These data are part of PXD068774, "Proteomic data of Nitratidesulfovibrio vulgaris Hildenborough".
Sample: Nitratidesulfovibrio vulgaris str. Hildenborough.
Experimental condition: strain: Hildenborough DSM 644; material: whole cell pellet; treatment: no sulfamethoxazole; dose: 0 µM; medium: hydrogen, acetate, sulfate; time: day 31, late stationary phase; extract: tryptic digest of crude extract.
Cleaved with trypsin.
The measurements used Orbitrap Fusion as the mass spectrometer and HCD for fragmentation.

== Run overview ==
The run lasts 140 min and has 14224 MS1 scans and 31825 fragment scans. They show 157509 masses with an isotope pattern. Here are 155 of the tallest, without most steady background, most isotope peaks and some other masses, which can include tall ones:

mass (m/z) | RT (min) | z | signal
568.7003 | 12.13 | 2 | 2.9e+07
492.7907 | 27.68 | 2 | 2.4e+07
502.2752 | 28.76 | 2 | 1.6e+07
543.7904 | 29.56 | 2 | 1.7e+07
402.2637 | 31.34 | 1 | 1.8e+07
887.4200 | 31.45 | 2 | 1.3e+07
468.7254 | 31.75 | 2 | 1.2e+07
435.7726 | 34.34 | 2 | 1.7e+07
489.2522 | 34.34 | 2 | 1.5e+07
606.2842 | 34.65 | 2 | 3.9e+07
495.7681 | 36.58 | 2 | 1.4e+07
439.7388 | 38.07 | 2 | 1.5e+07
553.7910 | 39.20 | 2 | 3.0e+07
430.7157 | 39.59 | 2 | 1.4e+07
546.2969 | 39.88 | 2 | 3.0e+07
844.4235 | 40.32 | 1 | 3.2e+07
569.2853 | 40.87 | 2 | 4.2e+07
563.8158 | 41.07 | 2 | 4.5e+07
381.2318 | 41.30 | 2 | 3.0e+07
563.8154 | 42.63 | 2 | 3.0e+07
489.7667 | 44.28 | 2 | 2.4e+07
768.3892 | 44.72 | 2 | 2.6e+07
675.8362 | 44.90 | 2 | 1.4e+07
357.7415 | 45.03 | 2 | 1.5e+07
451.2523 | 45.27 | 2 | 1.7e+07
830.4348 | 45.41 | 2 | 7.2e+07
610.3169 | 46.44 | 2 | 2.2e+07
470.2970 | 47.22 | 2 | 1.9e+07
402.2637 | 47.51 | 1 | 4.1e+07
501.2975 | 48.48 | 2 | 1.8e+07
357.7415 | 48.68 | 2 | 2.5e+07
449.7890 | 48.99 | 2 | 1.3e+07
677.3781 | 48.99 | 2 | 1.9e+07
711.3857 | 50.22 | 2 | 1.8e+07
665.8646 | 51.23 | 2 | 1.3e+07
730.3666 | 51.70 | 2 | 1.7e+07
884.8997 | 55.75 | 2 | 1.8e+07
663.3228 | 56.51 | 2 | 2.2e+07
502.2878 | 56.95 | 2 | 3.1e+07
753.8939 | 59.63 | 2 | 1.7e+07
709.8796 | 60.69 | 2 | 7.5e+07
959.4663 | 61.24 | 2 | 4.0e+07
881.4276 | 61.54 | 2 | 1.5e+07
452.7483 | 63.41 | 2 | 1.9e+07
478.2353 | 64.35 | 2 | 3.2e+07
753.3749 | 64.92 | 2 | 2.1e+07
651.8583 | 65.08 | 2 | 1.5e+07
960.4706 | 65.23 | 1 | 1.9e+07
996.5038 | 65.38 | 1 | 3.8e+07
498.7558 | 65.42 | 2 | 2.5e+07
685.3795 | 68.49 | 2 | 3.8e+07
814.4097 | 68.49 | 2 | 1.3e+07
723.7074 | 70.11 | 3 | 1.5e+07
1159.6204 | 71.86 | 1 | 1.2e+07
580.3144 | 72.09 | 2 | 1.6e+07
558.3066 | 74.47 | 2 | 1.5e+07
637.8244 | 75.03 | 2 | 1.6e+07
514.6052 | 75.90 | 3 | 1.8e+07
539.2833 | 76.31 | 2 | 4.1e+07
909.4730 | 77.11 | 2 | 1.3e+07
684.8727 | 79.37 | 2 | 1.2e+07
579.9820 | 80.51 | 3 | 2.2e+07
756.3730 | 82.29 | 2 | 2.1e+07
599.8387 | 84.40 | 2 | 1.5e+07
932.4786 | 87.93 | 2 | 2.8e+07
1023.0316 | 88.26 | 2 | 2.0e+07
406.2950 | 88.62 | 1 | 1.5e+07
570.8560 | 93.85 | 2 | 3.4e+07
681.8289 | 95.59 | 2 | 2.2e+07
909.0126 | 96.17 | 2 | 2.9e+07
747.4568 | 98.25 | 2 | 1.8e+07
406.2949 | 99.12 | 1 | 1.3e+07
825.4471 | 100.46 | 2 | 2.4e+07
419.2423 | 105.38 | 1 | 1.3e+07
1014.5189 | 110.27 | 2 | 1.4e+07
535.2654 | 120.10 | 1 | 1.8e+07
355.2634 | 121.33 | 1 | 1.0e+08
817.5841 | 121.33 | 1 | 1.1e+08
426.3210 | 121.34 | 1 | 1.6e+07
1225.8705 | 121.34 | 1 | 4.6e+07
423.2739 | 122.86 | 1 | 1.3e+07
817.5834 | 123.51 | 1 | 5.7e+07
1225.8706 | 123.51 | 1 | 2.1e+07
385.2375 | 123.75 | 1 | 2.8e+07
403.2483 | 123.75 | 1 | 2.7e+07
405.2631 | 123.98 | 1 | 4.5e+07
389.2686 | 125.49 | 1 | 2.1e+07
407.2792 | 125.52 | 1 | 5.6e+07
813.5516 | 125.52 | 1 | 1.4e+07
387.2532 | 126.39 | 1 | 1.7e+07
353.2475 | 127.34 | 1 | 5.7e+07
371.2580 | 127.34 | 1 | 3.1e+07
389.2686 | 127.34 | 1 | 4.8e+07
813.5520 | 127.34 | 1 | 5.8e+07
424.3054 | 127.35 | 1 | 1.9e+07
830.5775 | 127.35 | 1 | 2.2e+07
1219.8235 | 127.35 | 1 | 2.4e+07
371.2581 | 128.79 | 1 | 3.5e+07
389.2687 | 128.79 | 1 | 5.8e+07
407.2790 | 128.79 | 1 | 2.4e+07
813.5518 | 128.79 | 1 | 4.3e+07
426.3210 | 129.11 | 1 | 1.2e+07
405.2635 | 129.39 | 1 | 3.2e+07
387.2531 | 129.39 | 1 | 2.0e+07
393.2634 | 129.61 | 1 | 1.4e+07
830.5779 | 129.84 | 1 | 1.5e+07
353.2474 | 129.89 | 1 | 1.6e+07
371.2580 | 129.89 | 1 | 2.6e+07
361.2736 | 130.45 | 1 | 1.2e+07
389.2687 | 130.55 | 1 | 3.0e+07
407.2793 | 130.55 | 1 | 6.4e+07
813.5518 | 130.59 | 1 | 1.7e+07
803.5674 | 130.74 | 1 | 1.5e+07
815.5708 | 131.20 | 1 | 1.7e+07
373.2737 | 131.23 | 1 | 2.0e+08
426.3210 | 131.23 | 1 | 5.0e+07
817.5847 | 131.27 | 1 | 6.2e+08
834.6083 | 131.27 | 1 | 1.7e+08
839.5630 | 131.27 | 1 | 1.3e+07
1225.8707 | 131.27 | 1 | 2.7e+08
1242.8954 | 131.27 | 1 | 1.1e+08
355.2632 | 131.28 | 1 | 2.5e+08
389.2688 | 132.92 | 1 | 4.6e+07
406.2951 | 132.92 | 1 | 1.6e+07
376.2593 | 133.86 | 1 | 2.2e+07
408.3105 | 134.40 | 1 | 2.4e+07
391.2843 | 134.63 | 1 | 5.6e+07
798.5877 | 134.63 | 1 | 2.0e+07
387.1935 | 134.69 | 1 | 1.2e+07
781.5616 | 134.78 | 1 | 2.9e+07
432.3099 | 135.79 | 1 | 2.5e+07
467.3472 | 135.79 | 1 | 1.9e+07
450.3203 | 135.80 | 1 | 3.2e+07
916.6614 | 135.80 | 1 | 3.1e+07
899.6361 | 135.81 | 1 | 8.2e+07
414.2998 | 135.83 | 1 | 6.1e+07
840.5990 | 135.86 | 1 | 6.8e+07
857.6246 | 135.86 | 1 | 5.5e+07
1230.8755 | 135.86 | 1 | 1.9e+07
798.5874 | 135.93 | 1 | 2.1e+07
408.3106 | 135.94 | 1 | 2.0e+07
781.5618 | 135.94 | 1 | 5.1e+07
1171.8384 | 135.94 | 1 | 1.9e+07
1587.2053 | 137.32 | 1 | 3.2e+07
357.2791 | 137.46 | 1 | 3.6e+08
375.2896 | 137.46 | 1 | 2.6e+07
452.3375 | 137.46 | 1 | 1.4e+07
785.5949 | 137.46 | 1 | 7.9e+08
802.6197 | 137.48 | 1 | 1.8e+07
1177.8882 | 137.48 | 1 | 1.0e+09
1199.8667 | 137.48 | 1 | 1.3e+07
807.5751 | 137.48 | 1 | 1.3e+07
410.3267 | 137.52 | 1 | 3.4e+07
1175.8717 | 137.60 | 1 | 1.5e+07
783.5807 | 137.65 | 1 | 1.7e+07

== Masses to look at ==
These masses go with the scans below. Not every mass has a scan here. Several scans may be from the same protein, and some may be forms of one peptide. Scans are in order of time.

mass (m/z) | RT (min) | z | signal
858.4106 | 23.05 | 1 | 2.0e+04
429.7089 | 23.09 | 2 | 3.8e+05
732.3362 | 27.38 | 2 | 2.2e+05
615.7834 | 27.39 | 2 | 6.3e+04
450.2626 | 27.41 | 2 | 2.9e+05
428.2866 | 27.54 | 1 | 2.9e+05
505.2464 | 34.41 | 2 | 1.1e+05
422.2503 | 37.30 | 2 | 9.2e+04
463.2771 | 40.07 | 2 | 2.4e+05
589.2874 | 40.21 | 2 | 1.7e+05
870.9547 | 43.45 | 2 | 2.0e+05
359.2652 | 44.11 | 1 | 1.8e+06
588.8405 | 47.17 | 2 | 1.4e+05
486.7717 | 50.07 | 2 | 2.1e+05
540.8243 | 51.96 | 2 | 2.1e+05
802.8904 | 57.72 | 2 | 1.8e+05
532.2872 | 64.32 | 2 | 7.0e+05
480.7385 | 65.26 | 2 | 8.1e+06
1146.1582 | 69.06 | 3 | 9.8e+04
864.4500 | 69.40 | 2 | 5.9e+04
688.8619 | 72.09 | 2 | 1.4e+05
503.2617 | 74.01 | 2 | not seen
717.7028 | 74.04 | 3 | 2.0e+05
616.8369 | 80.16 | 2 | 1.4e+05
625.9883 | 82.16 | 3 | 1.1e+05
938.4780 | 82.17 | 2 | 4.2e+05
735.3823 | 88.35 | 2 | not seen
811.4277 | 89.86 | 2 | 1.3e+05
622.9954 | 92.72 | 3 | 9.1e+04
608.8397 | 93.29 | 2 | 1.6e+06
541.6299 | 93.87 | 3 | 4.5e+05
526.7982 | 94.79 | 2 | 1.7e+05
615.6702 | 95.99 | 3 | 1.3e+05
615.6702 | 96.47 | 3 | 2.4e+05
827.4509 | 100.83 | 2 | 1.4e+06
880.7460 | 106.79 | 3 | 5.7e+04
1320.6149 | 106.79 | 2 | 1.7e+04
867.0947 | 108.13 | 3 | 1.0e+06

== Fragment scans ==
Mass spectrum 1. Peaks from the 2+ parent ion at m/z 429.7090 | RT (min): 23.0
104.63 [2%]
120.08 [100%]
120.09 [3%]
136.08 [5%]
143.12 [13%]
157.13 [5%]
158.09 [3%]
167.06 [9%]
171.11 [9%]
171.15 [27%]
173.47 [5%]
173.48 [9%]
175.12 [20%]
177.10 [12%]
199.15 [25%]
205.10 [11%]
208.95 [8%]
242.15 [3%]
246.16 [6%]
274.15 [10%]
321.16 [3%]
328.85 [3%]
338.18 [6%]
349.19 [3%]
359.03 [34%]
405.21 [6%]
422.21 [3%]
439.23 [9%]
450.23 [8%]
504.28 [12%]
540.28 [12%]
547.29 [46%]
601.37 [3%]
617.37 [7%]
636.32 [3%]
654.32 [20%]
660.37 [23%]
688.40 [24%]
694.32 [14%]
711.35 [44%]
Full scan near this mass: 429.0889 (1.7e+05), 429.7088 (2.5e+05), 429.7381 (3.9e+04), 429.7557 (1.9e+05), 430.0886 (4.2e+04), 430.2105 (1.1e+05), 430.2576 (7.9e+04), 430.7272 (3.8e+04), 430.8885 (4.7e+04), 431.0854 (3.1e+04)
Sequences that fit:
* FGNTTYR (confident, 99%)
From: Tryptophan-specific transport protein (DVU_2205, Q729Z2)
Assignments:
* 120.08 = Imm-F
* 136.08 = Imm-Y
* 158.09 = y1-NH3
* 175.12 = y1
* 177.10 = a2
* 205.10 = b2
* 321.16 = y2-NH3
* 338.18 = y2
* 422.21 = y3-NH3
* 439.23 = y3
* 540.28 = y4
* 636.32 = y5-H2O
* 654.32 = y5
* 694.32 = y6-NH3
* 711.35 = y6
Probable co-eluting peptide: VVLPTSSR (2+, m/z 429.76): b2 199.15, y3 349.19, y4 450.23, y5 547.29, y6 660.37

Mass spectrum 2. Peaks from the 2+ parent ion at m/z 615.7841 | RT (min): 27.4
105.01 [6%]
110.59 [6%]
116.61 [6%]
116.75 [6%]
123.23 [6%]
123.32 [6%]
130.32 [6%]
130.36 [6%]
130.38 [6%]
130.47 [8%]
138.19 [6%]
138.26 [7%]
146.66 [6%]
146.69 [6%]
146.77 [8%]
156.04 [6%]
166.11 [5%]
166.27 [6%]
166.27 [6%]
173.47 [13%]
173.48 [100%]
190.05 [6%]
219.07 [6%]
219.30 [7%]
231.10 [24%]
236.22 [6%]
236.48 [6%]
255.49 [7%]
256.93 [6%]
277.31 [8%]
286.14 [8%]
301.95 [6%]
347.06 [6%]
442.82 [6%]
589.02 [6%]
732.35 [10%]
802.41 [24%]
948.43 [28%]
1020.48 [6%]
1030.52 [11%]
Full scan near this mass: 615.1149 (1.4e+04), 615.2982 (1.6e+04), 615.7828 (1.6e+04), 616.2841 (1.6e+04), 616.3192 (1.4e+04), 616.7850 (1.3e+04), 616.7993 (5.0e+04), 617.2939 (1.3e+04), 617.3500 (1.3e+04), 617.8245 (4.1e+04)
Sequences that fit:
* NPASEADELER (tentative, 60%)
From: histidine kinase (DVU_0945, Q72DI4), if the peptide is right
Assignments:
* 732.35 = y6
* 948.43 = y8

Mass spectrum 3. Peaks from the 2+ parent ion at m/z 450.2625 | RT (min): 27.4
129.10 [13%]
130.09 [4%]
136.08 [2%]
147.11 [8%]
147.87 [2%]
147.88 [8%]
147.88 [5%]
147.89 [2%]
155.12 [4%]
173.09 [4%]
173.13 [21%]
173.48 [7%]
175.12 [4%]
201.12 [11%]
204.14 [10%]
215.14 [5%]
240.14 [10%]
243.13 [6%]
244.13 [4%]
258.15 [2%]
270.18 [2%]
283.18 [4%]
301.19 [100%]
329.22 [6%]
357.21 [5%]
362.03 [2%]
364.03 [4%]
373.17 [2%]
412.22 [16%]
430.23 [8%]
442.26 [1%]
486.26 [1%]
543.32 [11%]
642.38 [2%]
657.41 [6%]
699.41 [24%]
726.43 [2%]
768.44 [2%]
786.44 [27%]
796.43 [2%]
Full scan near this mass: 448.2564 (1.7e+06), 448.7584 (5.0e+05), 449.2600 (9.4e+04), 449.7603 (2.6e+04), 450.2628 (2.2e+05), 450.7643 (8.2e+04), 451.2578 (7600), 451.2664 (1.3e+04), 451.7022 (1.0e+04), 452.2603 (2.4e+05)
Sequences that fit:
* LSGVIEPGK (confident, 99%)
From: Mechanosensitive ion channel family protein (DVU_1544, Q72BU0)
Assignments:
* 129.10 = y1-H2O
* 130.09 = y1-NH3
* 147.11 = y1
* 173.13 = a2
* 201.12 = b2
* 204.14 = y2
* 215.14 = int IE-CO
* 240.14 = b3-H2O
* 243.13 = int IE
* 244.13 = int SGV
* 258.15 = b3
* 270.18 = int GVI
* 283.18 = y3-H2O
* 301.19 = y3
* 329.22 = a4
* 357.21 = b4
* 412.22 = y4-H2O
* 430.23 = y4
* 543.32 = y5
* 642.38 = y6
* 699.41 = y7
* 786.44 = y8

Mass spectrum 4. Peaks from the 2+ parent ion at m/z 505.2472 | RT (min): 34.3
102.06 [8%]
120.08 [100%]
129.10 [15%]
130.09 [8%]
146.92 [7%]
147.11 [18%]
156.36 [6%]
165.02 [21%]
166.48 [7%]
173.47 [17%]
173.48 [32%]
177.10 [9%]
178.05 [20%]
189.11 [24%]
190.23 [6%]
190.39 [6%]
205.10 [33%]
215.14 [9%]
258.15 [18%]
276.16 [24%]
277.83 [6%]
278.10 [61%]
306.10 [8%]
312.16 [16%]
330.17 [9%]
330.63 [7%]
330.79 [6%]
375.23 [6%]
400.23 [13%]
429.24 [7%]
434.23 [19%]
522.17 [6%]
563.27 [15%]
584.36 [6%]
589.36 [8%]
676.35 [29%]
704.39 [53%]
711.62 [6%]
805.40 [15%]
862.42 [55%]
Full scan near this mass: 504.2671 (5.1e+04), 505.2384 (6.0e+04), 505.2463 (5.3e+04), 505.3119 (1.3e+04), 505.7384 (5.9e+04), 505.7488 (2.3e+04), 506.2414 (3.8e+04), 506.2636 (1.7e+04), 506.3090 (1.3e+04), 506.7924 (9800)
Sequences that fit:
* FGELESAEK (confident, 99%)
From: Mechanosensitive ion channel family protein (DVU_1544, Q72BU0)
Assignments:
* 102.06 = Imm-E
* 120.08 = Imm-F
* 129.10 = y1-H2O
* 130.09 = y1-NH3
* 147.11 = y1
* 177.10 = a2
* 205.10 = b2
* 258.15 = y2-H2O
* 276.16 = y2
* 330.17 = y3-NH3
* 434.23 = y4
* 563.27 = y5
* 676.35 = y6
* 805.40 = y7
* 862.42 = y8

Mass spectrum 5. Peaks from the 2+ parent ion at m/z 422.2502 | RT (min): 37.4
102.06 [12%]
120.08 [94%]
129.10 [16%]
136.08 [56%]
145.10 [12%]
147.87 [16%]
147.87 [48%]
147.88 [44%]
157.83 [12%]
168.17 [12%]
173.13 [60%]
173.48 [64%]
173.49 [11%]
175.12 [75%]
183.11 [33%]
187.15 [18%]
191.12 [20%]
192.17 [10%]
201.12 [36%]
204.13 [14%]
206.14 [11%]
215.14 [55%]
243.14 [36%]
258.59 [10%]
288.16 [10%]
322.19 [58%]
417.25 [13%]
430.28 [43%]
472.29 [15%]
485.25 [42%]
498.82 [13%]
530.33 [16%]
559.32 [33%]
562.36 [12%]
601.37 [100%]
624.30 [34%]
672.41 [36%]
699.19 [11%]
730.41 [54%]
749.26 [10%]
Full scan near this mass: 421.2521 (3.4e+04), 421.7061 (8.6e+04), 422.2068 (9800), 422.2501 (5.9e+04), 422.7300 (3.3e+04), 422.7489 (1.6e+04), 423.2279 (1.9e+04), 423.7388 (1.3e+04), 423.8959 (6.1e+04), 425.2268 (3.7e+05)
Sequences that fit:
* IEALLER (leaning, 80%)
* LEAILER (doubtful, 10%)
From: Phosphoenolpyruvate synthase (DVU_3214, Q726D9)
Assignments (first sequence):
* 102.06 = Imm-E
* 175.12 = y1
* 215.14 = a2
* 243.14 = b2
* 417.25 = y3
* 530.33 = y4
* 601.37 = y5
* 730.41 = y6

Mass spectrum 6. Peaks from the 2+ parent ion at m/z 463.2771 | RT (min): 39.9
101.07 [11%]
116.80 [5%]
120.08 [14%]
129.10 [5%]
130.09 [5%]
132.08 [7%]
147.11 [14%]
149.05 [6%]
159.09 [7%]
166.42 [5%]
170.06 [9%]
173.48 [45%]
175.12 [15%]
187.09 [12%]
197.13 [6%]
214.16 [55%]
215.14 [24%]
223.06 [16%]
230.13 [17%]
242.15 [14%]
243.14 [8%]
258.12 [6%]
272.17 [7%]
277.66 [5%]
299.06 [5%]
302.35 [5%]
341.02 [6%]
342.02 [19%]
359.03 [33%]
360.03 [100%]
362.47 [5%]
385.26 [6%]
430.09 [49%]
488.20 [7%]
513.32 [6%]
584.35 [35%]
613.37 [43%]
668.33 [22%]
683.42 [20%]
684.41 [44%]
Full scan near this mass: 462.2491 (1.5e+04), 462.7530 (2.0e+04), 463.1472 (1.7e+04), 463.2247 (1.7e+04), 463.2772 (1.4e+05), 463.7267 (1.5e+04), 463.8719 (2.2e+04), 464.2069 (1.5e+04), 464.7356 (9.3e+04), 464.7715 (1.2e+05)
Sequences that fit:
* ELVAQLPR (confident, 99%)
From: Mechanosensitive ion channel family protein (DVU_1544, Q72BU0)
Assignments:
* 101.07 = Imm-Q
* 175.12 = y1
* 215.14 = a2
* 243.14 = b2
* 272.17 = y2
* 385.26 = y3
* 513.32 = y4
* 584.35 = y5
* 683.42 = y6

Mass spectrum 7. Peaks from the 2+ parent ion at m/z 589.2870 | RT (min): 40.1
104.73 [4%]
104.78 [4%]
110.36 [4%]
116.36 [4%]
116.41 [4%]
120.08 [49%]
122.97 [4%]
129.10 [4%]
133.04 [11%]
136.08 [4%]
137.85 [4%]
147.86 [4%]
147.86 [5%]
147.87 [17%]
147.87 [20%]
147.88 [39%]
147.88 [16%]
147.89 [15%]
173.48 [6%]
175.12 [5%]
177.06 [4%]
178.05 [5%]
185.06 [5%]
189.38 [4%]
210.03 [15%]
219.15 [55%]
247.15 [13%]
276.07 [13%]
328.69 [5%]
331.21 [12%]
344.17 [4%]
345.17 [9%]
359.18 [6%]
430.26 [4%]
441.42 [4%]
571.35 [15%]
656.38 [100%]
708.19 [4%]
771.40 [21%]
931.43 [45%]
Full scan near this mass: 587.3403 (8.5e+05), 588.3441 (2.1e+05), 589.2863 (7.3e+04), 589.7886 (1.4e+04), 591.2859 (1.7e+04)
Sequences that fit:
* FVC[+57.0215]DPVEGVR (confident, 99%)
From: Phosphoenolpyruvate synthase (DVU_3214, Q726D9)
Assignments:
* 120.08 = Imm-F
* 133.04 = Imm-C(cam)
* 175.12 = y1
* 219.15 = a2
* 247.15 = b2
* 276.07 = int C[+57.0215]D
* 328.69 = y6^2
* 331.21 = y3
* 656.38 = y6
* 771.40 = y7
* 931.43 = y8

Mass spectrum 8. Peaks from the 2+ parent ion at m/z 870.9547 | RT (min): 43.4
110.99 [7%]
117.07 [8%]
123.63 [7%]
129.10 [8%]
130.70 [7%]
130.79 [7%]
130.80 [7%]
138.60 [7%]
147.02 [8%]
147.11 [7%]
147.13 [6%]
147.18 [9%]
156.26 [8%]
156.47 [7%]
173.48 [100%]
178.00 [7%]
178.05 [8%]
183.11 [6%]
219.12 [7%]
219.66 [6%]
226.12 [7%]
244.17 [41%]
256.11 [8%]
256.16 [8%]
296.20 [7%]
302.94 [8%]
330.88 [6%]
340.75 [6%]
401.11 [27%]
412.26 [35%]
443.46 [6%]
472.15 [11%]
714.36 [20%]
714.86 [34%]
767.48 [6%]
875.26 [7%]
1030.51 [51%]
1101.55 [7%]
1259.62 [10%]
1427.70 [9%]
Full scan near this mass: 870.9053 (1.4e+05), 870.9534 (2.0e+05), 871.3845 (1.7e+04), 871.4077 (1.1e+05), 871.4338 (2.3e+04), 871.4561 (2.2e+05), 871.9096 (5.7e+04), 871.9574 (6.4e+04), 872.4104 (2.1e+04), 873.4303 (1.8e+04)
Sequences that fit:
* VTLPAGTAPEAGATEEKV (tentative, 60%)
From: histidine kinase (DVU_0945, Q72DI4), if the peptide is right
Assignments:
* 183.11 = b2-H2O
* 226.12 = int PAG
* 296.20 = b3-H2O
* 714.36 = y15^2
* 714.86 = y15^2 iso1
* 1030.51 = y10
* 1101.55 = y11
* 1259.62 = y13
* 1427.70 = y15

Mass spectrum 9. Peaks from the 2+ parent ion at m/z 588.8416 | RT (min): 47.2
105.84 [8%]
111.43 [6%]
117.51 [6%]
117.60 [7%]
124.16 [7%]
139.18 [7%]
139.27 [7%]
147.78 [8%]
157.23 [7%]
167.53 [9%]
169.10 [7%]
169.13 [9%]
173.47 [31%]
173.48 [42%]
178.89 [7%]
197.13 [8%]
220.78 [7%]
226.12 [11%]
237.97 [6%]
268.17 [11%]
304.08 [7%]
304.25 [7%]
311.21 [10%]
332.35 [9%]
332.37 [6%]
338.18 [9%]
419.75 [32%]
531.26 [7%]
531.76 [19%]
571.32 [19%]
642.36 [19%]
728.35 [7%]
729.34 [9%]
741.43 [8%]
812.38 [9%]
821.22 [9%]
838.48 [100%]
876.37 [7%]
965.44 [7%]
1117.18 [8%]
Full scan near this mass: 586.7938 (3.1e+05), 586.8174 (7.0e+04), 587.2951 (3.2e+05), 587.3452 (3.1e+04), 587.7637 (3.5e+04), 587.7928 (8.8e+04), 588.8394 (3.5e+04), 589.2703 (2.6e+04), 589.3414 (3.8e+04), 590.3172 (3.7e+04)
Sequences that fit:
* IGPAPVAPELGR (fairly confident, 90%)
From: Transcriptional regulator, LysR family (DVU_1402, Q72C82)
Assignments:
* 226.12 = int GPA
* 268.17 = b3
* 419.75 = y8^2
* 571.32 = y5
* 642.36 = y6
* 741.43 = y7
* 838.48 = y8

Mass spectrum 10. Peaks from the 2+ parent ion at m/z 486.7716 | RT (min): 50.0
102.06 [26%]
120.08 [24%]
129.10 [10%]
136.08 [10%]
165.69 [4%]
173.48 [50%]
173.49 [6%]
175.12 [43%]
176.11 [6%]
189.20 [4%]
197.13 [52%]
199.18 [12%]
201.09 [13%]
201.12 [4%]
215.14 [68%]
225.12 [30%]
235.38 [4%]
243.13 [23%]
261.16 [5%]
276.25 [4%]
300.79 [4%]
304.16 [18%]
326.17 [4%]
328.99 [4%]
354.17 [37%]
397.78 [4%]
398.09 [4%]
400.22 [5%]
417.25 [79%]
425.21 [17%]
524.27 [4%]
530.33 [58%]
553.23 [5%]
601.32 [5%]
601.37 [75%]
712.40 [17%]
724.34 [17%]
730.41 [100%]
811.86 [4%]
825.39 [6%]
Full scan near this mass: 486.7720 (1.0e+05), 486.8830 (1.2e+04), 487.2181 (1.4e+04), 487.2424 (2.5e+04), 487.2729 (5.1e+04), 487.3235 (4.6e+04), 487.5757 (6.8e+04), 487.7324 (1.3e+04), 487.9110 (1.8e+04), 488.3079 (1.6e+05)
Sequences that fit:
* ELEAILER (confident, 98%)
From: a variant or close relative of Phosphoenolpyruvate synthase (DVU_3214, Q726D9)
Assignments:
* 102.06 = a1
* 175.12 = y1
* 201.09 = int EA
* 215.14 = a2
* 225.12 = b2-H2O
* 243.13 = b2
* 304.16 = y2
* 354.17 = b3-H2O
* 400.22 = y3-NH3
* 417.25 = y3
* 425.21 = b4-H2O
* 530.33 = y4
* 601.37 = y5
* 712.40 = y6-H2O
* 730.41 = y6

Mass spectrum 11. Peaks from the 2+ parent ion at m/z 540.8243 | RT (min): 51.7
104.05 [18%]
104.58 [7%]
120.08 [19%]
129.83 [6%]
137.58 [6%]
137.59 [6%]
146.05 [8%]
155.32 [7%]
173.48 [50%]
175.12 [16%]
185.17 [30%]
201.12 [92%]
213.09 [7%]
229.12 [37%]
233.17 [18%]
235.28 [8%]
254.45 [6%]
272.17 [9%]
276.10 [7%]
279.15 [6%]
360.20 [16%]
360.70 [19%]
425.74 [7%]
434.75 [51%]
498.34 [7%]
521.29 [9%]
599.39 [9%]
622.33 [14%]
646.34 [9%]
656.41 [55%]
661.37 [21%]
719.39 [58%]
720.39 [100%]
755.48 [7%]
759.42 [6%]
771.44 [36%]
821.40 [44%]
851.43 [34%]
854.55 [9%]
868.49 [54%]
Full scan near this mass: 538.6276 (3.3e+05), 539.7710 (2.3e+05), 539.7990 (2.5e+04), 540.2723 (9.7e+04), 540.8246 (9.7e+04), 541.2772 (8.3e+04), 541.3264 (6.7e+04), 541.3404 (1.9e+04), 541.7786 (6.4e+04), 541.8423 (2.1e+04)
Sequences that fit:
* VLPDGTIIPR (confident, 99%)
From: histidine kinase (DVU_0092, Q72FX1)
Assignments:
* 175.12 = y1
* 185.17 = a2
* 272.17 = y2
* 425.74 = y8-H2O^2
* 434.75 = y8^2
* 498.34 = y4
* 599.39 = y5
* 656.41 = y6
* 771.44 = y7
* 868.49 = y8

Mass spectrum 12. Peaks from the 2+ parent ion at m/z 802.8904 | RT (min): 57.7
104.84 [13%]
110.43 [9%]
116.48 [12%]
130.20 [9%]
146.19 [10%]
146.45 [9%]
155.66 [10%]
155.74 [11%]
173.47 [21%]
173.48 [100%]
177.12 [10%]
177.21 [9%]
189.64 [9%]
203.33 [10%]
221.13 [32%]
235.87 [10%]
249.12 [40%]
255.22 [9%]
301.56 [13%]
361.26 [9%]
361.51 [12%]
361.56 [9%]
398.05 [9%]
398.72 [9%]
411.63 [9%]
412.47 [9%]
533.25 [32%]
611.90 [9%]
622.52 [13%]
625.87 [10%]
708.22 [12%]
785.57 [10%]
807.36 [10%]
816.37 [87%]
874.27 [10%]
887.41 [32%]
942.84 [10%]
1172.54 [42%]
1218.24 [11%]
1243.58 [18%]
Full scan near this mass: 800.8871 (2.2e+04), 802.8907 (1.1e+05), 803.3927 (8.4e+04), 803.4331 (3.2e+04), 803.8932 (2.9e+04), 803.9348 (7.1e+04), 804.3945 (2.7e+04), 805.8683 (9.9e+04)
Sequences that fit:
* TFIAGDLAPADTPC[+57.0215]R (fairly confident, 90%)
From: histidine kinase (DVU_0092, Q72FX1)
Assignments:
* 221.13 = a2
* 249.12 = b2
* 533.25 = y4
* 816.37 = y7
* 887.41 = y8
* 1172.54 = y11
* 1243.58 = y12

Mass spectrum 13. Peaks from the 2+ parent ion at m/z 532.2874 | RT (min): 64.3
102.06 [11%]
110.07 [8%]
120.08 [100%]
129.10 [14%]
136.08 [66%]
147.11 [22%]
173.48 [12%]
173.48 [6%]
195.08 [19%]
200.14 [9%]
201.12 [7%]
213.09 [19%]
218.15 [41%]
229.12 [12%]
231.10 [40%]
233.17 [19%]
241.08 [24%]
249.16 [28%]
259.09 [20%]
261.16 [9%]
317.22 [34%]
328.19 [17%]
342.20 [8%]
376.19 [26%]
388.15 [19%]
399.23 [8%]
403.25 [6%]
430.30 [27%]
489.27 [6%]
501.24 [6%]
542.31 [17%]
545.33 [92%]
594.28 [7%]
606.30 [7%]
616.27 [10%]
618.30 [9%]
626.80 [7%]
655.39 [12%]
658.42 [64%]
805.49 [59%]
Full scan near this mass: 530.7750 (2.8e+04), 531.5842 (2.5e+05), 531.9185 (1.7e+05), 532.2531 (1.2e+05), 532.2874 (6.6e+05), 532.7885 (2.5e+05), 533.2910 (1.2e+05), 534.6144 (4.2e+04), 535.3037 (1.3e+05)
Sequences that fit:
* EEFLDIVAK (confident, 99%)
From: Tryptophan-specific transport protein (DVU_2205, Q729Z2)
Assignments:
* 102.06 = a1
* 120.08 = Imm-F
* 129.10 = y1-H2O
* 147.11 = y1
* 200.14 = y2-H2O
* 201.12 = y2-NH3
* 218.15 = y2
* 229.12 = int LD
* 231.10 = a2
* 233.17 = int FL-CO
* 241.08 = b2-H2O
* 259.09 = b2
* 261.16 = int FL
* 317.22 = y3
* 328.19 = int DIV
* 342.20 = int LDI
* 376.19 = int FLD
* 388.15 = b3-H2O
* 399.23 = int DIVA
* 403.25 = y7^2
* 430.30 = y4
* 489.27 = int FLDI
* 501.24 = b4-H2O
* 545.33 = y5
* 616.27 = b5-H2O
* 658.42 = y6
* 805.49 = y7

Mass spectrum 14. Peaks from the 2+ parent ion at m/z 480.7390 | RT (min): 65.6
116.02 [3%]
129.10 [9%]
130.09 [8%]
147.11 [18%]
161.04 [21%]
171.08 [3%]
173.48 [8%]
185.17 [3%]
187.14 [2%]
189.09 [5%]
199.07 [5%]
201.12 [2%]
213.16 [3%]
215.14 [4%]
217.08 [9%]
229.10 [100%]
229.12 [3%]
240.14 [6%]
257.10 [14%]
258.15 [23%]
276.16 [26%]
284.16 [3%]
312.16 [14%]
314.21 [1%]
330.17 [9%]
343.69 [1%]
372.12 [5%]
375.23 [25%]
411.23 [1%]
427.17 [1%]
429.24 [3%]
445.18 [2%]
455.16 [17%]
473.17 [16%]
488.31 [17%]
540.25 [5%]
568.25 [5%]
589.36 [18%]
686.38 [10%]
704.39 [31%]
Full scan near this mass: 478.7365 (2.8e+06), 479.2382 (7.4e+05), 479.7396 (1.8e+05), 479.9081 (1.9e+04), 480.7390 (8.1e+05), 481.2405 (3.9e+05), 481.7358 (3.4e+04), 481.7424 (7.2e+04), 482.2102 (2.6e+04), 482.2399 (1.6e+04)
Sequences that fit: no peptide assigned

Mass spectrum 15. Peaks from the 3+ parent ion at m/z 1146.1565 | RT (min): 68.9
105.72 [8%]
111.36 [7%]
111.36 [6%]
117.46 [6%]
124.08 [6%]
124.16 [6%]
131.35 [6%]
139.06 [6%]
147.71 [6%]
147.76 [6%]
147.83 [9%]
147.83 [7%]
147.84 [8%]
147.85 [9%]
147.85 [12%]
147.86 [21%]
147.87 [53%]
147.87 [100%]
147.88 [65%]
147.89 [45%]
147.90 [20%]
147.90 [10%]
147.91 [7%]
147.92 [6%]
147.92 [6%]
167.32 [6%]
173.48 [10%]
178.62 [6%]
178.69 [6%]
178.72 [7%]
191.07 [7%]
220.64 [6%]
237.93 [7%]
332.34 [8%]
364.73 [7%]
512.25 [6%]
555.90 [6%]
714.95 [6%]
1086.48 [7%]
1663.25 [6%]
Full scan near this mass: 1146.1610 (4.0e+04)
Sequences that fit: no peptide assigned

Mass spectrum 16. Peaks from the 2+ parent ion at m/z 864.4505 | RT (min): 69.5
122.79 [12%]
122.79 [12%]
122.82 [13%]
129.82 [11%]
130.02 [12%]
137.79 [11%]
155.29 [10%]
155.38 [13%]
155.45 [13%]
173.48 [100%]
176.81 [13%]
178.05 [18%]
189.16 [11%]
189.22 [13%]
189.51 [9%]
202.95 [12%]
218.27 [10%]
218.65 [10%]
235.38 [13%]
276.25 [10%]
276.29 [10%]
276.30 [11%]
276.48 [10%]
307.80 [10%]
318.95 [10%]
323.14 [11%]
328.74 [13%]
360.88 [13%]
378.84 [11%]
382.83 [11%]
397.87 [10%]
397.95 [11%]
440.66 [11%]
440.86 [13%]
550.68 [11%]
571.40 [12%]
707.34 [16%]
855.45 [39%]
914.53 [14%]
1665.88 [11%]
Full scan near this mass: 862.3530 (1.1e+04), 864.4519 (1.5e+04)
Sequences that fit:
* QGATAEQQDDLGIILR (tentative, 60%)
From: histidine kinase (DVU_0945, Q72DI4), if the peptide is right
Assignments:
* 571.40 = y5
* 855.45 = prec-H2O^2
* 914.53 = y8

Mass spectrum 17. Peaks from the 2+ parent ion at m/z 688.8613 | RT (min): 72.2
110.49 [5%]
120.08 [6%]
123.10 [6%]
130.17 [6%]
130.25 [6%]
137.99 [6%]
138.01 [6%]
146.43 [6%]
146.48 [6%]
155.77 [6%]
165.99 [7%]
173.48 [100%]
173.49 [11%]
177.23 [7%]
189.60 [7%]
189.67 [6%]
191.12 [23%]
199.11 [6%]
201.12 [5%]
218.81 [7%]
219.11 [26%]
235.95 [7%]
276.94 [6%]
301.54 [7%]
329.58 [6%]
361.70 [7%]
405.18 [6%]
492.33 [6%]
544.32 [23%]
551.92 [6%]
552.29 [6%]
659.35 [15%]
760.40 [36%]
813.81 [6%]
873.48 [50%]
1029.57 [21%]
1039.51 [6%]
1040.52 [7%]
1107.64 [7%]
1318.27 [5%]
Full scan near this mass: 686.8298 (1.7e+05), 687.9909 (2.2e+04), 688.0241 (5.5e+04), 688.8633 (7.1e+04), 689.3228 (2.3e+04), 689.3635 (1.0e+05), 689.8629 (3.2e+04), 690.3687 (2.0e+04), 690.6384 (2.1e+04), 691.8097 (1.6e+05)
Sequences that fit:
* AFEGVLTDAAGVAR (confident, 99%)
From: histidine kinase (DVU_0945, Q72DI4)
Assignments:
* 120.08 = Imm-F
* 191.12 = a2
* 219.11 = b2
* 405.18 = b4
* 544.32 = y6
* 659.35 = y7
* 760.40 = y8
* 873.48 = y9
* 1029.57 = y11

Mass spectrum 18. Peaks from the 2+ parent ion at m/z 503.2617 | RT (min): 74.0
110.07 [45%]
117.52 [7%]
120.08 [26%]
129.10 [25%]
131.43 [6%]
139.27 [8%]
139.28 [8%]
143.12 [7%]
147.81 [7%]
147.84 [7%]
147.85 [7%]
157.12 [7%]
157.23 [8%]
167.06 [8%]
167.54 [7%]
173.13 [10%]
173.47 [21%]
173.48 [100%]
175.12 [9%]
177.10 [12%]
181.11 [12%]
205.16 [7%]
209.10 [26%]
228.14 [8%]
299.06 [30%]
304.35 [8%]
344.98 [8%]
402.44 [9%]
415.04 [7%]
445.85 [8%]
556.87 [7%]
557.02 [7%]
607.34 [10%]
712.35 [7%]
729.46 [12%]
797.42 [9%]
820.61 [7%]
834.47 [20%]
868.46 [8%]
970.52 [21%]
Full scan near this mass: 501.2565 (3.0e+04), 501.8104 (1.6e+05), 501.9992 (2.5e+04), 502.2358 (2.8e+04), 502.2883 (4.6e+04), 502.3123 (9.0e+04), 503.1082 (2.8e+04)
Sequences that fit:
* HAIEFNFK (fairly confident, 90%)
From: Mechanosensitive ion channel family protein (DVU_1544, Q72BU0)
Assignments:
* 110.07 = Imm-H
* 120.08 = Imm-F
* 129.10 = y1-H2O
* 181.11 = a2
* 209.10 = b2
* 712.35 = b6
* 797.42 = y6
* 868.46 = y7

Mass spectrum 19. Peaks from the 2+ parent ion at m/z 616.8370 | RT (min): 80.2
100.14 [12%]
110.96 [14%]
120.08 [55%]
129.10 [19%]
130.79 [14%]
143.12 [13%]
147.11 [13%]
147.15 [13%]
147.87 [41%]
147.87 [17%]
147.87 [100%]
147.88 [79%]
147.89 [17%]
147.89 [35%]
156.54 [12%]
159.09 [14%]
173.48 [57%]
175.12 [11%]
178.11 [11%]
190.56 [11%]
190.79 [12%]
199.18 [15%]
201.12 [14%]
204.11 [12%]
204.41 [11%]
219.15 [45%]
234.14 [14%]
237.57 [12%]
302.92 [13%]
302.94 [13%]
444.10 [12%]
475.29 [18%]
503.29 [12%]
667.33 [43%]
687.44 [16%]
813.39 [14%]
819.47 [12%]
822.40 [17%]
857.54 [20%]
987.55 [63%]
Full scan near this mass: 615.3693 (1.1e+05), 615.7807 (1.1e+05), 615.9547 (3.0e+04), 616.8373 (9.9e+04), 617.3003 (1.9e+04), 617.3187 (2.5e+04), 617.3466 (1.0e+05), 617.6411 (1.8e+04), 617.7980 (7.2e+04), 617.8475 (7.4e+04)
Sequences that fit:
* GGNM[+15.9949]GILVGALSK (fairly confident, 90%)
From: Tryptophan-specific transport protein (DVU_2205, Q729Z2)
Assignments:
* 129.10 = y1-H2O
* 147.11 = y1
* 234.14 = y2
* 475.29 = y5
* 687.44 = y7
* 857.54 = y9
* 987.55 = y10-NH3

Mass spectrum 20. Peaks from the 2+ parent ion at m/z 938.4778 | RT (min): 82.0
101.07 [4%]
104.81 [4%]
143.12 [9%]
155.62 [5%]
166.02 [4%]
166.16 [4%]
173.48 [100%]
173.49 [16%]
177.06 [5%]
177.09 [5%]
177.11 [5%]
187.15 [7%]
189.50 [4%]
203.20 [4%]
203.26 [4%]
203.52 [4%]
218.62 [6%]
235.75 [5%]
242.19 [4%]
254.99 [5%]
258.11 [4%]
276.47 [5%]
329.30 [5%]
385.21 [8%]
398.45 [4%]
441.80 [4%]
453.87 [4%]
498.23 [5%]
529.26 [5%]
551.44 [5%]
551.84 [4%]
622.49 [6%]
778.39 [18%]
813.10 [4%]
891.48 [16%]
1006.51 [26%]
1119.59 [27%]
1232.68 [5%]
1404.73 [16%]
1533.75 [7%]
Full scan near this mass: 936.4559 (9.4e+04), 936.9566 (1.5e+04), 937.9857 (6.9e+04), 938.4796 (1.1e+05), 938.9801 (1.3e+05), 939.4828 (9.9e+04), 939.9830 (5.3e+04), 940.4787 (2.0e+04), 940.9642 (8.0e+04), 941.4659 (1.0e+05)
Sequences that fit:
* TLQEGDIIDLGGTMGTVR (fairly confident, 90%)
From: Mechanosensitive ion channel family protein (DVU_1544, Q72BU0)
Assignments:
* 101.07 = Imm-Q
* 187.15 = a2
* 529.26 = b5
* 778.39 = y8
* 891.48 = y9
* 1006.51 = y10
* 1119.59 = y11
* 1232.68 = y12
* 1404.73 = y14
* 1533.75 = y15

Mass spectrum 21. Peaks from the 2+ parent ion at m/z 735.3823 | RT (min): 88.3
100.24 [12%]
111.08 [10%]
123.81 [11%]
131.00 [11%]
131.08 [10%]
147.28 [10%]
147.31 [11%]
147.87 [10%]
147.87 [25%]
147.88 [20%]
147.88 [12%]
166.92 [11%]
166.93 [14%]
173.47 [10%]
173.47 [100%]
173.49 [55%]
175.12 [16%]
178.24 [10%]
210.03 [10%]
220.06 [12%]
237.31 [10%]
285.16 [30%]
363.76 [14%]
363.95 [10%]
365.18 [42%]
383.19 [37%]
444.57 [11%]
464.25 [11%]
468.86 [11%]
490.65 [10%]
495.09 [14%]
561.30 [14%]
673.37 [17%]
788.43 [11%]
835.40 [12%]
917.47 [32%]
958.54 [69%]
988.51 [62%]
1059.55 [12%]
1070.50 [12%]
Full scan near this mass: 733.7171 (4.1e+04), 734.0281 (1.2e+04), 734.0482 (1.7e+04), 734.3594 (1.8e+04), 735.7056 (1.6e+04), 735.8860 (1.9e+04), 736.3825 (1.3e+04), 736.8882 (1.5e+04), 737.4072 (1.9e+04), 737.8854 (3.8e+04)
Sequences that fit:
* [-17.0265]-QLGTVAENISALDR (fairly confident, 90%)
From: histidine kinase (DVU_0945, Q72DI4)
Assignments:
* 175.12 = y1
* 365.18 = b4-H2O
* 383.19 = b4
* 464.25 = b5-H2O
* 561.30 = y5
* 788.43 = y7
* 917.47 = y8
* 988.51 = y9

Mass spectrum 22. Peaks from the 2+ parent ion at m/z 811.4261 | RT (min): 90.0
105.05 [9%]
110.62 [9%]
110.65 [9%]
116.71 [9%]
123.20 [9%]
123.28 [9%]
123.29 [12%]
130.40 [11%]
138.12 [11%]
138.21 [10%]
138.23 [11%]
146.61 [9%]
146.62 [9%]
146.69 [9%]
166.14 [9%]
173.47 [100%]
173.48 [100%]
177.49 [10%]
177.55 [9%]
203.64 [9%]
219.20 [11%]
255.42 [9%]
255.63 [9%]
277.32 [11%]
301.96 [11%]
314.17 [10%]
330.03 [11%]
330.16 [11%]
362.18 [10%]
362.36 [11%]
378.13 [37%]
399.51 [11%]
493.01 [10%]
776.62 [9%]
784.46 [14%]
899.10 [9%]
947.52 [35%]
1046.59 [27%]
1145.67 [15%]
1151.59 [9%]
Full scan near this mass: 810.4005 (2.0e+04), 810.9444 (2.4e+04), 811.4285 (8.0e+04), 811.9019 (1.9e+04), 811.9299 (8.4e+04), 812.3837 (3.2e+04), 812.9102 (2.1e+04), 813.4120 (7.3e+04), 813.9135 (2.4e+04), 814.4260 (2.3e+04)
Sequences that fit:
* FDDVVVYPLQDALK (fairly confident, 90%)
From: histidine kinase (DVU_0092, Q72FX1)
Assignments:
* 378.13 = b3
* 784.46 = y7
* 947.52 = y8
* 1046.59 = y9
* 1145.67 = y10

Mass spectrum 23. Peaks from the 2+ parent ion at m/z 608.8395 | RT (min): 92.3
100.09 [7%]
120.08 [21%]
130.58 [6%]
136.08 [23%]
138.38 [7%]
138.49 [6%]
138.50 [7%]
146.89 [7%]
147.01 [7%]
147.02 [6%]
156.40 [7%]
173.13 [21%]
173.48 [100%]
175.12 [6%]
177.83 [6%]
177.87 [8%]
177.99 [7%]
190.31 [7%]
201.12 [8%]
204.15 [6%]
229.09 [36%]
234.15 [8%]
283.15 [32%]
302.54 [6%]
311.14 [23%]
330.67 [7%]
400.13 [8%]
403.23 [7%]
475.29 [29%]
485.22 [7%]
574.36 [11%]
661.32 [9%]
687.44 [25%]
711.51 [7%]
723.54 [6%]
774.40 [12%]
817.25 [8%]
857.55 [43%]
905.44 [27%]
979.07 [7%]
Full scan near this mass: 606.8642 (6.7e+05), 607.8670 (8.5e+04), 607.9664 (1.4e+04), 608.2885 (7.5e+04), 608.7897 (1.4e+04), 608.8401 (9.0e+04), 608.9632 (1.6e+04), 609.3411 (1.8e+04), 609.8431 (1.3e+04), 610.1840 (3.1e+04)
Relative to scan 19, this peptide measures about 15.99 Da lighter. Shared peaks include that scan's y2, y5, y7 and y9.
Sequences that fit:
* GGNMGILVGALSK (confident, 99%)
From: Tryptophan-specific transport protein (DVU_2205, Q729Z2)
Assignments:
* 229.09 = b3
* 234.15 = y2
* 400.13 = b5-NH3
* 475.29 = y5
* 574.36 = y6
* 687.44 = y7
* 857.55 = y9
Probable co-eluting peptide: YFMLEELDR (2+, m/z 608.29): y1 175.12, b2 311.14, y3 403.23, y5 661.32, y6 774.40, y7 905.44

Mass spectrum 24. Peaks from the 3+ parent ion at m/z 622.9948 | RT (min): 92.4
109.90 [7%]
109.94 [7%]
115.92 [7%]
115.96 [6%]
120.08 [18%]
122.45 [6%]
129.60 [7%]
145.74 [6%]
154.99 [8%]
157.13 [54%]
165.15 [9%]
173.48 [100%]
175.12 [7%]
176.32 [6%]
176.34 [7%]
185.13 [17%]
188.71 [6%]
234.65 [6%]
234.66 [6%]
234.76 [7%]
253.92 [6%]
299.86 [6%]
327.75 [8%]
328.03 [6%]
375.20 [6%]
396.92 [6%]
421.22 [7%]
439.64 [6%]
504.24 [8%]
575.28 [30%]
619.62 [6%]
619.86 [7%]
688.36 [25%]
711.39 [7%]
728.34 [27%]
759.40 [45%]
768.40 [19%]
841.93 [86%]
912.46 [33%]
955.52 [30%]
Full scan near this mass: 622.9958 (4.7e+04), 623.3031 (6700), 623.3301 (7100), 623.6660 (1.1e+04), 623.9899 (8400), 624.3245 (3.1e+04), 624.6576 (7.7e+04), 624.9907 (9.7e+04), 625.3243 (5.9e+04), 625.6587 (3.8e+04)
Sequences that fit:
* ALFDRPPDPVALAEAER (confident, 99%)
From: Phosphoenolpyruvate synthase (DVU_3214, Q726D9)
Assignments:
* 120.08 = Imm-F
* 157.13 = a2
* 175.12 = y1
* 185.13 = b2
* 375.20 = y3
* 421.22 = y8-NH3^2
* 504.24 = y4
* 575.28 = y5
* 688.36 = y6
* 759.40 = y7
* 768.40 = y14^2
* 841.93 = y15^2
* 912.46 = b8
* 955.52 = y9

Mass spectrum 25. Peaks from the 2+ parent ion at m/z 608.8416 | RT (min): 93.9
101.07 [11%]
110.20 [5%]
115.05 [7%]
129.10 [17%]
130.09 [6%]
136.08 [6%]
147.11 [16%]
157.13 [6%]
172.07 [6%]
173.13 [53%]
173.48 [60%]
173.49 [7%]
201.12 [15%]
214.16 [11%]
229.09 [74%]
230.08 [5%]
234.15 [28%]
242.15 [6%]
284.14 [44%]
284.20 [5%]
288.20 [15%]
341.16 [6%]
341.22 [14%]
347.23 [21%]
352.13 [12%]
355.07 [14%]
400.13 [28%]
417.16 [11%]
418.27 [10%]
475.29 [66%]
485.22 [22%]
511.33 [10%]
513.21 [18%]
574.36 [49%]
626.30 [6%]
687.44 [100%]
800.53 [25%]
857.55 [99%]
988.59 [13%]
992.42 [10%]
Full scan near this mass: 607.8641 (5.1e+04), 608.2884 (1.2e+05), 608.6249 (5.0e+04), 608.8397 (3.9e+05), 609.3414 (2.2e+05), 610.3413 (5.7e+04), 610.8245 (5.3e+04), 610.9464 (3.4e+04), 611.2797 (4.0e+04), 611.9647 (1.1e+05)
Same precursor as scan 23, but 2 min later. The peaks in common include that scan's b3, y2, y5, y6, y7 and y9.
Sequences that fit:
* GGNMGILVGALSK (confident, 99%)
From: Tryptophan-specific transport protein (DVU_2205, Q729Z2)
Assignments:
* 115.05 = b2
* 129.10 = y1-H2O
* 130.09 = y1-NH3
* 147.11 = y1
* 172.07 = int GN
* 173.13 = int LS-CO
* 201.12 = int LS
* 229.09 = b3
* 234.15 = y2
* 242.15 = int GAL
* 284.20 = int GIL
* 341.22 = int LVGA
* 347.23 = y3
* 400.13 = b5-NH3
* 417.16 = b5
* 418.27 = y4
* 475.29 = y5
* 513.21 = b6-NH3
* 574.36 = y6
* 626.30 = b7-NH3
* 687.44 = y7
* 800.53 = y8
* 857.55 = y9
* 988.59 = y10

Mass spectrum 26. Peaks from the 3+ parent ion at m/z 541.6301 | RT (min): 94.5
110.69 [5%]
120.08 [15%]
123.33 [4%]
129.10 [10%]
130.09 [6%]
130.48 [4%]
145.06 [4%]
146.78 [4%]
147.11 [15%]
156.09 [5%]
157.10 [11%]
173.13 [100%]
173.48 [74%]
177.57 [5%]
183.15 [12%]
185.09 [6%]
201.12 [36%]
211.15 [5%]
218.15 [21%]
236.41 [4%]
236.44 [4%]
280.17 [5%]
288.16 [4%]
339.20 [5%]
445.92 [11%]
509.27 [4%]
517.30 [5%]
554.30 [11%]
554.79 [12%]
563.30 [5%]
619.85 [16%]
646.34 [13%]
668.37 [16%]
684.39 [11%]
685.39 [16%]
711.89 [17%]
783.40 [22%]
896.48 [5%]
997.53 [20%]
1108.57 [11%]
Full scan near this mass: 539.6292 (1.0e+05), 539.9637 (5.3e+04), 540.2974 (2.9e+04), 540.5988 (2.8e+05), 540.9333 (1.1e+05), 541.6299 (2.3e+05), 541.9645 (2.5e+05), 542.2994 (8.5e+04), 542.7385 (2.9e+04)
Sequences that fit:
* SLSPLQTIHEGLEAK (confident, 99%)
From: Mechanosensitive ion channel family protein (DVU_1544, Q72BU0)
Assignments:
* 129.10 = y1-H2O
* 130.09 = y1-NH3
* 147.11 = y1
* 157.10 = int SP-CO
* 173.13 = a2
* 183.15 = int PL-CO
* 185.09 = int SP
* 201.12 = b2
* 211.15 = int PL
* 218.15 = y2
* 288.16 = b3
* 339.20 = int PLQ
* 445.92 = y12^3
* 517.30 = y5
* 554.30 = y10-H2O^2
* 554.79 = y10-NH3^2
* 563.30 = y10^2
* 619.85 = y11^2
* 646.34 = y6
* 668.37 = y12^2
* 711.89 = y13^2
* 783.40 = y7
* 896.48 = y8
* 997.53 = y9
* 1108.57 = y10-NH3

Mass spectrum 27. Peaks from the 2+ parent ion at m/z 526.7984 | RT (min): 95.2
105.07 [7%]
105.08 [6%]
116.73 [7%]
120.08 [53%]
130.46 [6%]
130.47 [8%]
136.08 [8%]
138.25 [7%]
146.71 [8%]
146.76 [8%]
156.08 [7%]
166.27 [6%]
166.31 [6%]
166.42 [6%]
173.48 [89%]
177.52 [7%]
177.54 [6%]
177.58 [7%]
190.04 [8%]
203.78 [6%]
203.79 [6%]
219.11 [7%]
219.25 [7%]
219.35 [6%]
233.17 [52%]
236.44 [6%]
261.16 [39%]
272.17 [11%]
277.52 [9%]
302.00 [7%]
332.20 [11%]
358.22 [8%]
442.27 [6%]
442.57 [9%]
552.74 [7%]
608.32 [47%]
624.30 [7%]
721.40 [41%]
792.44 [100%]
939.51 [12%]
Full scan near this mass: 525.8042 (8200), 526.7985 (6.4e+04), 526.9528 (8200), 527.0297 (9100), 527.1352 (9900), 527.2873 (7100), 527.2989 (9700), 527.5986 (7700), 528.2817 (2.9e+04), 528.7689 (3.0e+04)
Sequences that fit:
* LFALFQASR (confident, 99%)
From: Mechanosensitive ion channel family protein (DVU_1544, Q72BU0)
Assignments:
* 120.08 = Imm-F
* 219.11 = int FA
* 233.17 = a2
* 261.16 = b2
* 332.20 = b3
* 608.32 = y5
* 721.40 = y6
* 792.44 = y7
* 939.51 = y8

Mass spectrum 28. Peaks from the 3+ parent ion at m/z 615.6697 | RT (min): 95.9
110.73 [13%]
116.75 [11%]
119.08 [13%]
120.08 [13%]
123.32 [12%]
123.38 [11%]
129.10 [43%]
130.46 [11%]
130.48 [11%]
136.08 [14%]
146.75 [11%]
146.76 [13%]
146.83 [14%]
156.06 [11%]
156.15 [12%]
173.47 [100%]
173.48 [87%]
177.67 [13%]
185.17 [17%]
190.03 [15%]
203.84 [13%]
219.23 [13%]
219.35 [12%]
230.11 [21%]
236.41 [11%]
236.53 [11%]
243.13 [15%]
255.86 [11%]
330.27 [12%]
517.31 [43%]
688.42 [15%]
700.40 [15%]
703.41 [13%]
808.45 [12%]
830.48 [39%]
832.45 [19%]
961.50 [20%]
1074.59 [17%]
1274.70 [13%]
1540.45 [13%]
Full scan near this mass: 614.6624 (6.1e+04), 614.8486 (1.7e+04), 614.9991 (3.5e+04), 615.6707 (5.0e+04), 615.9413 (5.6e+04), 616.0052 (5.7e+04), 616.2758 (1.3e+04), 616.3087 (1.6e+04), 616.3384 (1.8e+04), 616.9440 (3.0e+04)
Sequences that fit:
* TQELVSLLEESEALRK (fairly confident, 90%)
From: Mechanosensitive ion channel family protein (DVU_1544, Q72BU0)
Assignments:
* 129.10 = y1-H2O
* 230.11 = b2
* 703.41 = y6
* 808.45 = y14^2
* 832.45 = y7
* 961.50 = y8
* 1074.59 = y9
* 1274.70 = y11

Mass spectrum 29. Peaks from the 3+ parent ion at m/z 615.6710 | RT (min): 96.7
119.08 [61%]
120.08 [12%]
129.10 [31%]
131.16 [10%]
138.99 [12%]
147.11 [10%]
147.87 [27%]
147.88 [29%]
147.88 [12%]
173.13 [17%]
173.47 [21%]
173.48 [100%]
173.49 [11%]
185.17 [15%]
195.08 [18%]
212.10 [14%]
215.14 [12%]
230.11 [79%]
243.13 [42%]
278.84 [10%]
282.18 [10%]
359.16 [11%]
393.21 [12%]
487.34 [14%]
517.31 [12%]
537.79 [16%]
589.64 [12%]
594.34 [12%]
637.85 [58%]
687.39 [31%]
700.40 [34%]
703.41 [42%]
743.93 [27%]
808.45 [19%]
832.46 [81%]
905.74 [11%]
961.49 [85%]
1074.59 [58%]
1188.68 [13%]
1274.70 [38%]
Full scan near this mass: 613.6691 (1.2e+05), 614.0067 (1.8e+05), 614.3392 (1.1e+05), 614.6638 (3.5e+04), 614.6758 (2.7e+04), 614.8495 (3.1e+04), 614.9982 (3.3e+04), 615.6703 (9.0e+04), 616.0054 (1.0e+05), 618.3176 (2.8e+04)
Same precursor as scan 28. The peaks in common include scan 28's b2, y6, y7, y8, y9, y11 and y14^2.
Sequences that fit:
* TQELVSLLEESEALRK (confident, 99%)
From: Mechanosensitive ion channel family protein (DVU_1544, Q72BU0)
Assignments:
* 129.10 = y1-H2O
* 147.11 = y1
* 212.10 = b2-H2O
* 215.14 = int EL-CO
* 230.11 = b2
* 243.13 = int EL
* 359.16 = b3
* 487.34 = y4
* 537.79 = y9^2
* 594.34 = y10^2
* 637.85 = y11^2
* 687.39 = y12^2
* 703.41 = y6
* 743.93 = y13^2
* 808.45 = y14^2
* 832.46 = y7
* 961.49 = y8
* 1074.59 = y9
* 1274.70 = y11

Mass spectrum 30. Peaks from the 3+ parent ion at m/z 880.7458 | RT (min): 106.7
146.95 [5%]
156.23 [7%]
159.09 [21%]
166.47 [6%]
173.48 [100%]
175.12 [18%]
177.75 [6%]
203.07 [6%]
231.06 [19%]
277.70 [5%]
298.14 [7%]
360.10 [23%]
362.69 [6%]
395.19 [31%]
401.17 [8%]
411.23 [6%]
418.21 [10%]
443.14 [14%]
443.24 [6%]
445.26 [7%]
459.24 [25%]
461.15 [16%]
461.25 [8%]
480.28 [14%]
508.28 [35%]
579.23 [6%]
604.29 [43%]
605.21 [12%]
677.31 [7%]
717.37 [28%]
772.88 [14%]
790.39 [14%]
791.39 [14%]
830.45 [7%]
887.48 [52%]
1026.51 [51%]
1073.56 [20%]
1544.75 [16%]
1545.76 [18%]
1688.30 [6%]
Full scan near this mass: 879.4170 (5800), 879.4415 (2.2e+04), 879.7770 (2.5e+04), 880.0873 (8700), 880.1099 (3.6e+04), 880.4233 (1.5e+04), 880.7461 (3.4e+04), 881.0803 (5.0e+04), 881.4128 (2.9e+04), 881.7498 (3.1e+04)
Sequences that fit:
* DDETQPPAEIPTSDAWGLIWQDR (confident, 99%)
From: Mechanosensitive ion channel family protein (DVU_1544, Q72BU0)
Assignments:
* 159.09 = Imm-W
* 175.12 = y1
* 203.07 = a2
* 231.06 = b2
* 298.14 = int PAE
* 360.10 = b3
* 395.19 = int PPAE
* 401.17 = int PTSD
* 411.23 = int PAEI
* 418.21 = y3
* 443.14 = b4-H2O
* 461.15 = b4
* 508.28 = int PPAEI
* 604.29 = y4
* 717.37 = y5
* 772.88 = y13^2
* 830.45 = y6
* 887.48 = y7
* 1026.51 = y18^2
* 1073.56 = y8
* 1544.75 = y13
* 1545.76 = y13 iso1

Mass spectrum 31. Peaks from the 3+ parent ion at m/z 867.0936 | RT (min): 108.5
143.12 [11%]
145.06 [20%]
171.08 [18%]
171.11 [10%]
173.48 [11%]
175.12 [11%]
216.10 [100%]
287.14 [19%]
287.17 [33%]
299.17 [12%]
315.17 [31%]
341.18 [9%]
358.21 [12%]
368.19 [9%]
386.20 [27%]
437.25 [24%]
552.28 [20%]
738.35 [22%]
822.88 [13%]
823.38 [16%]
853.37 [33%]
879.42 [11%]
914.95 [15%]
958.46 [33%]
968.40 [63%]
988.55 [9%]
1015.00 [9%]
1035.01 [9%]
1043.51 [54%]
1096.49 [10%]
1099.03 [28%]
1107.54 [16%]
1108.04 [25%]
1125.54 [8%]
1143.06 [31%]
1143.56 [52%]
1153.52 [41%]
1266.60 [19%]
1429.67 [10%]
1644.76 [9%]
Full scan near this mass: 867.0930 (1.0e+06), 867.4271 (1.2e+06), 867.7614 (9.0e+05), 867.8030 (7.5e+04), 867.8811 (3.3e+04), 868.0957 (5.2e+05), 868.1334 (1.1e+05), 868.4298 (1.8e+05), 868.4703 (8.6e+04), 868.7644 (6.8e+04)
Sequences that fit:
* SGAVAQGLSAINTYLGKNDADDYVR picked at isotope +1 (fairly confident, 90%)
From: Adenylyl-sulphate reductase, alpha subunit (aprA, Q72DT2)
Assignments:
* 145.06 = b2
* 175.12 = y1
* 216.10 = b3
* 287.17 = a4
* 299.17 = int VAQ
* 315.17 = b4
* 358.21 = a5
* 368.19 = b5-H2O
* 386.20 = b5
* 437.25 = y3
* 552.28 = y4
* 738.35 = y6
* 853.37 = y7
* 1015.00 = b21-H2O^2

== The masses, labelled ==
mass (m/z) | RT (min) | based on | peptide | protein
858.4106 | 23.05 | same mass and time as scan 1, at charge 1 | FGNTTYR | Tryptophan-specific transport protein (Q729Z2)
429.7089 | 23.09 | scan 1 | FGNTTYR | Tryptophan-specific transport protein (Q729Z2)
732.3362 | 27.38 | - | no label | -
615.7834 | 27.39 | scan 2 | NPASEADELER (uncertain) | histidine kinase (Q72DI4), if the peptide is right
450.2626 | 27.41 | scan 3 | LSGVIEPGK | Mechanosensitive ion channel family protein (Q72BU0)
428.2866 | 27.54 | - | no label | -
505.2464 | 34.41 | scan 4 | FGELESAEK | Mechanosensitive ion channel family protein (Q72BU0)
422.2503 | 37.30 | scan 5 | IEALLER (I or L uncertain) | Phosphoenolpyruvate synthase (Q726D9)
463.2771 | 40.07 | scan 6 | ELVAQLPR | Mechanosensitive ion channel family protein (Q72BU0)
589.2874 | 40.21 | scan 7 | FVC[+57.0215]DPVEGVR | Phosphoenolpyruvate synthase (Q726D9)
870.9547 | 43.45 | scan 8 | VTLPAGTAPEAGATEEKV (uncertain) | histidine kinase (Q72DI4), if the peptide is right
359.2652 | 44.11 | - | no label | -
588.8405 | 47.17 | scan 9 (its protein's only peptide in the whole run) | IGPAPVAPELGR | Transcriptional regulator, LysR family (Q72C82) (rests on one peptide)
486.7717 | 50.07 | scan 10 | ELEAILER | a variant or close relative of Phosphoenolpyruvate synthase (Q726D9)
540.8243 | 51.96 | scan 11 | VLPDGTIIPR | histidine kinase (Q72FX1)
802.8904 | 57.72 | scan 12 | TFIAGDLAPADTPC[+57.0215]R | histidine kinase (Q72FX1)
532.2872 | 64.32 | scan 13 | EEFLDIVAK | Tryptophan-specific transport protein (Q729Z2)
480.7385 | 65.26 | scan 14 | no label | -
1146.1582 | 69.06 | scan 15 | no label | -
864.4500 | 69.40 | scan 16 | QGATAEQQDDLGIILR (uncertain) | histidine kinase (Q72DI4), if the peptide is right
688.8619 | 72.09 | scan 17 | AFEGVLTDAAGVAR | histidine kinase (Q72DI4)
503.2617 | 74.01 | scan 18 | HAIEFNFK | Mechanosensitive ion channel family protein (Q72BU0)
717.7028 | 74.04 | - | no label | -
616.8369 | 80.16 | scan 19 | GGNM[+15.9949]GILVGALSK | Tryptophan-specific transport protein (Q729Z2)
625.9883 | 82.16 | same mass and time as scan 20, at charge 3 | TLQEGDIIDLGGTMGTVR | Mechanosensitive ion channel family protein (Q72BU0)
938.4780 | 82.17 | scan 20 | TLQEGDIIDLGGTMGTVR | Mechanosensitive ion channel family protein (Q72BU0)
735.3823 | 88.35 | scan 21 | [-17.0265]-QLGTVAENISALDR | histidine kinase (Q72DI4)
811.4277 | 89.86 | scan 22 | FDDVVVYPLQDALK | histidine kinase (Q72FX1)
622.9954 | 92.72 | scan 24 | ALFDRPPDPVALAEAER | Phosphoenolpyruvate synthase (Q726D9)
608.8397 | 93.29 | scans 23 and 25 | GGNMGILVGALSK | Tryptophan-specific transport protein (Q729Z2)
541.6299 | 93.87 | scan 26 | SLSPLQTIHEGLEAK | Mechanosensitive ion channel family protein (Q72BU0)
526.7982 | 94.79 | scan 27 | LFALFQASR | Mechanosensitive ion channel family protein (Q72BU0)
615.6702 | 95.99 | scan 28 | TQELVSLLEESEALRK | Mechanosensitive ion channel family protein (Q72BU0)
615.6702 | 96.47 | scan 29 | TQELVSLLEESEALRK | Mechanosensitive ion channel family protein (Q72BU0)
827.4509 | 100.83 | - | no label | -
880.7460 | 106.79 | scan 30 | DDETQPPAEIPTSDAWGLIWQDR | Mechanosensitive ion channel family protein (Q72BU0)
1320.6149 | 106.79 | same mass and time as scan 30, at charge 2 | DDETQPPAEIPTSDAWGLIWQDR | Mechanosensitive ion channel family protein (Q72BU0)
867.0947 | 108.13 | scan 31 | SGAVAQGLSAINTYLGKNDADDYVR picked at isotope +1 | aprA

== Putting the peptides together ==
- Scans 1, 13, 19, 23 and 25: 3 peptides of Tryptophan-specific transport protein (DVU_2205, Q729Z2). These scans cover residues 264-285 and 384-390 of its 425 residues.
- Scans 3, 4, 6, 18, 20, 26, 27, 28, 29 and 30: 9 peptides of Mechanosensitive ion channel family protein (DVU_1544, Q72BU0). These scans cover residues 40-78, 101-109, 132-163, 193-201, 521-528 and 638-655 of its 813 residues.
- Scans 5, 7, 10 and 24: 4 peptides of Phosphoenolpyruvate synthase (DVU_3214, Q726D9) or of its close relatives.
- Scans 11, 12 and 22: 3 peptides of histidine kinase (DVU_0092, Q72FX1). These scans cover residues 162-176, 205-214 and 812-825 of its 1105 residues.
- Scans 17 and 21: 2 peptides of histidine kinase (DVU_0945, Q72DI4). These scans cover residues 444-457 and 648-661 of its 810 residues. Scans 2, 8 and 16 may belong here too.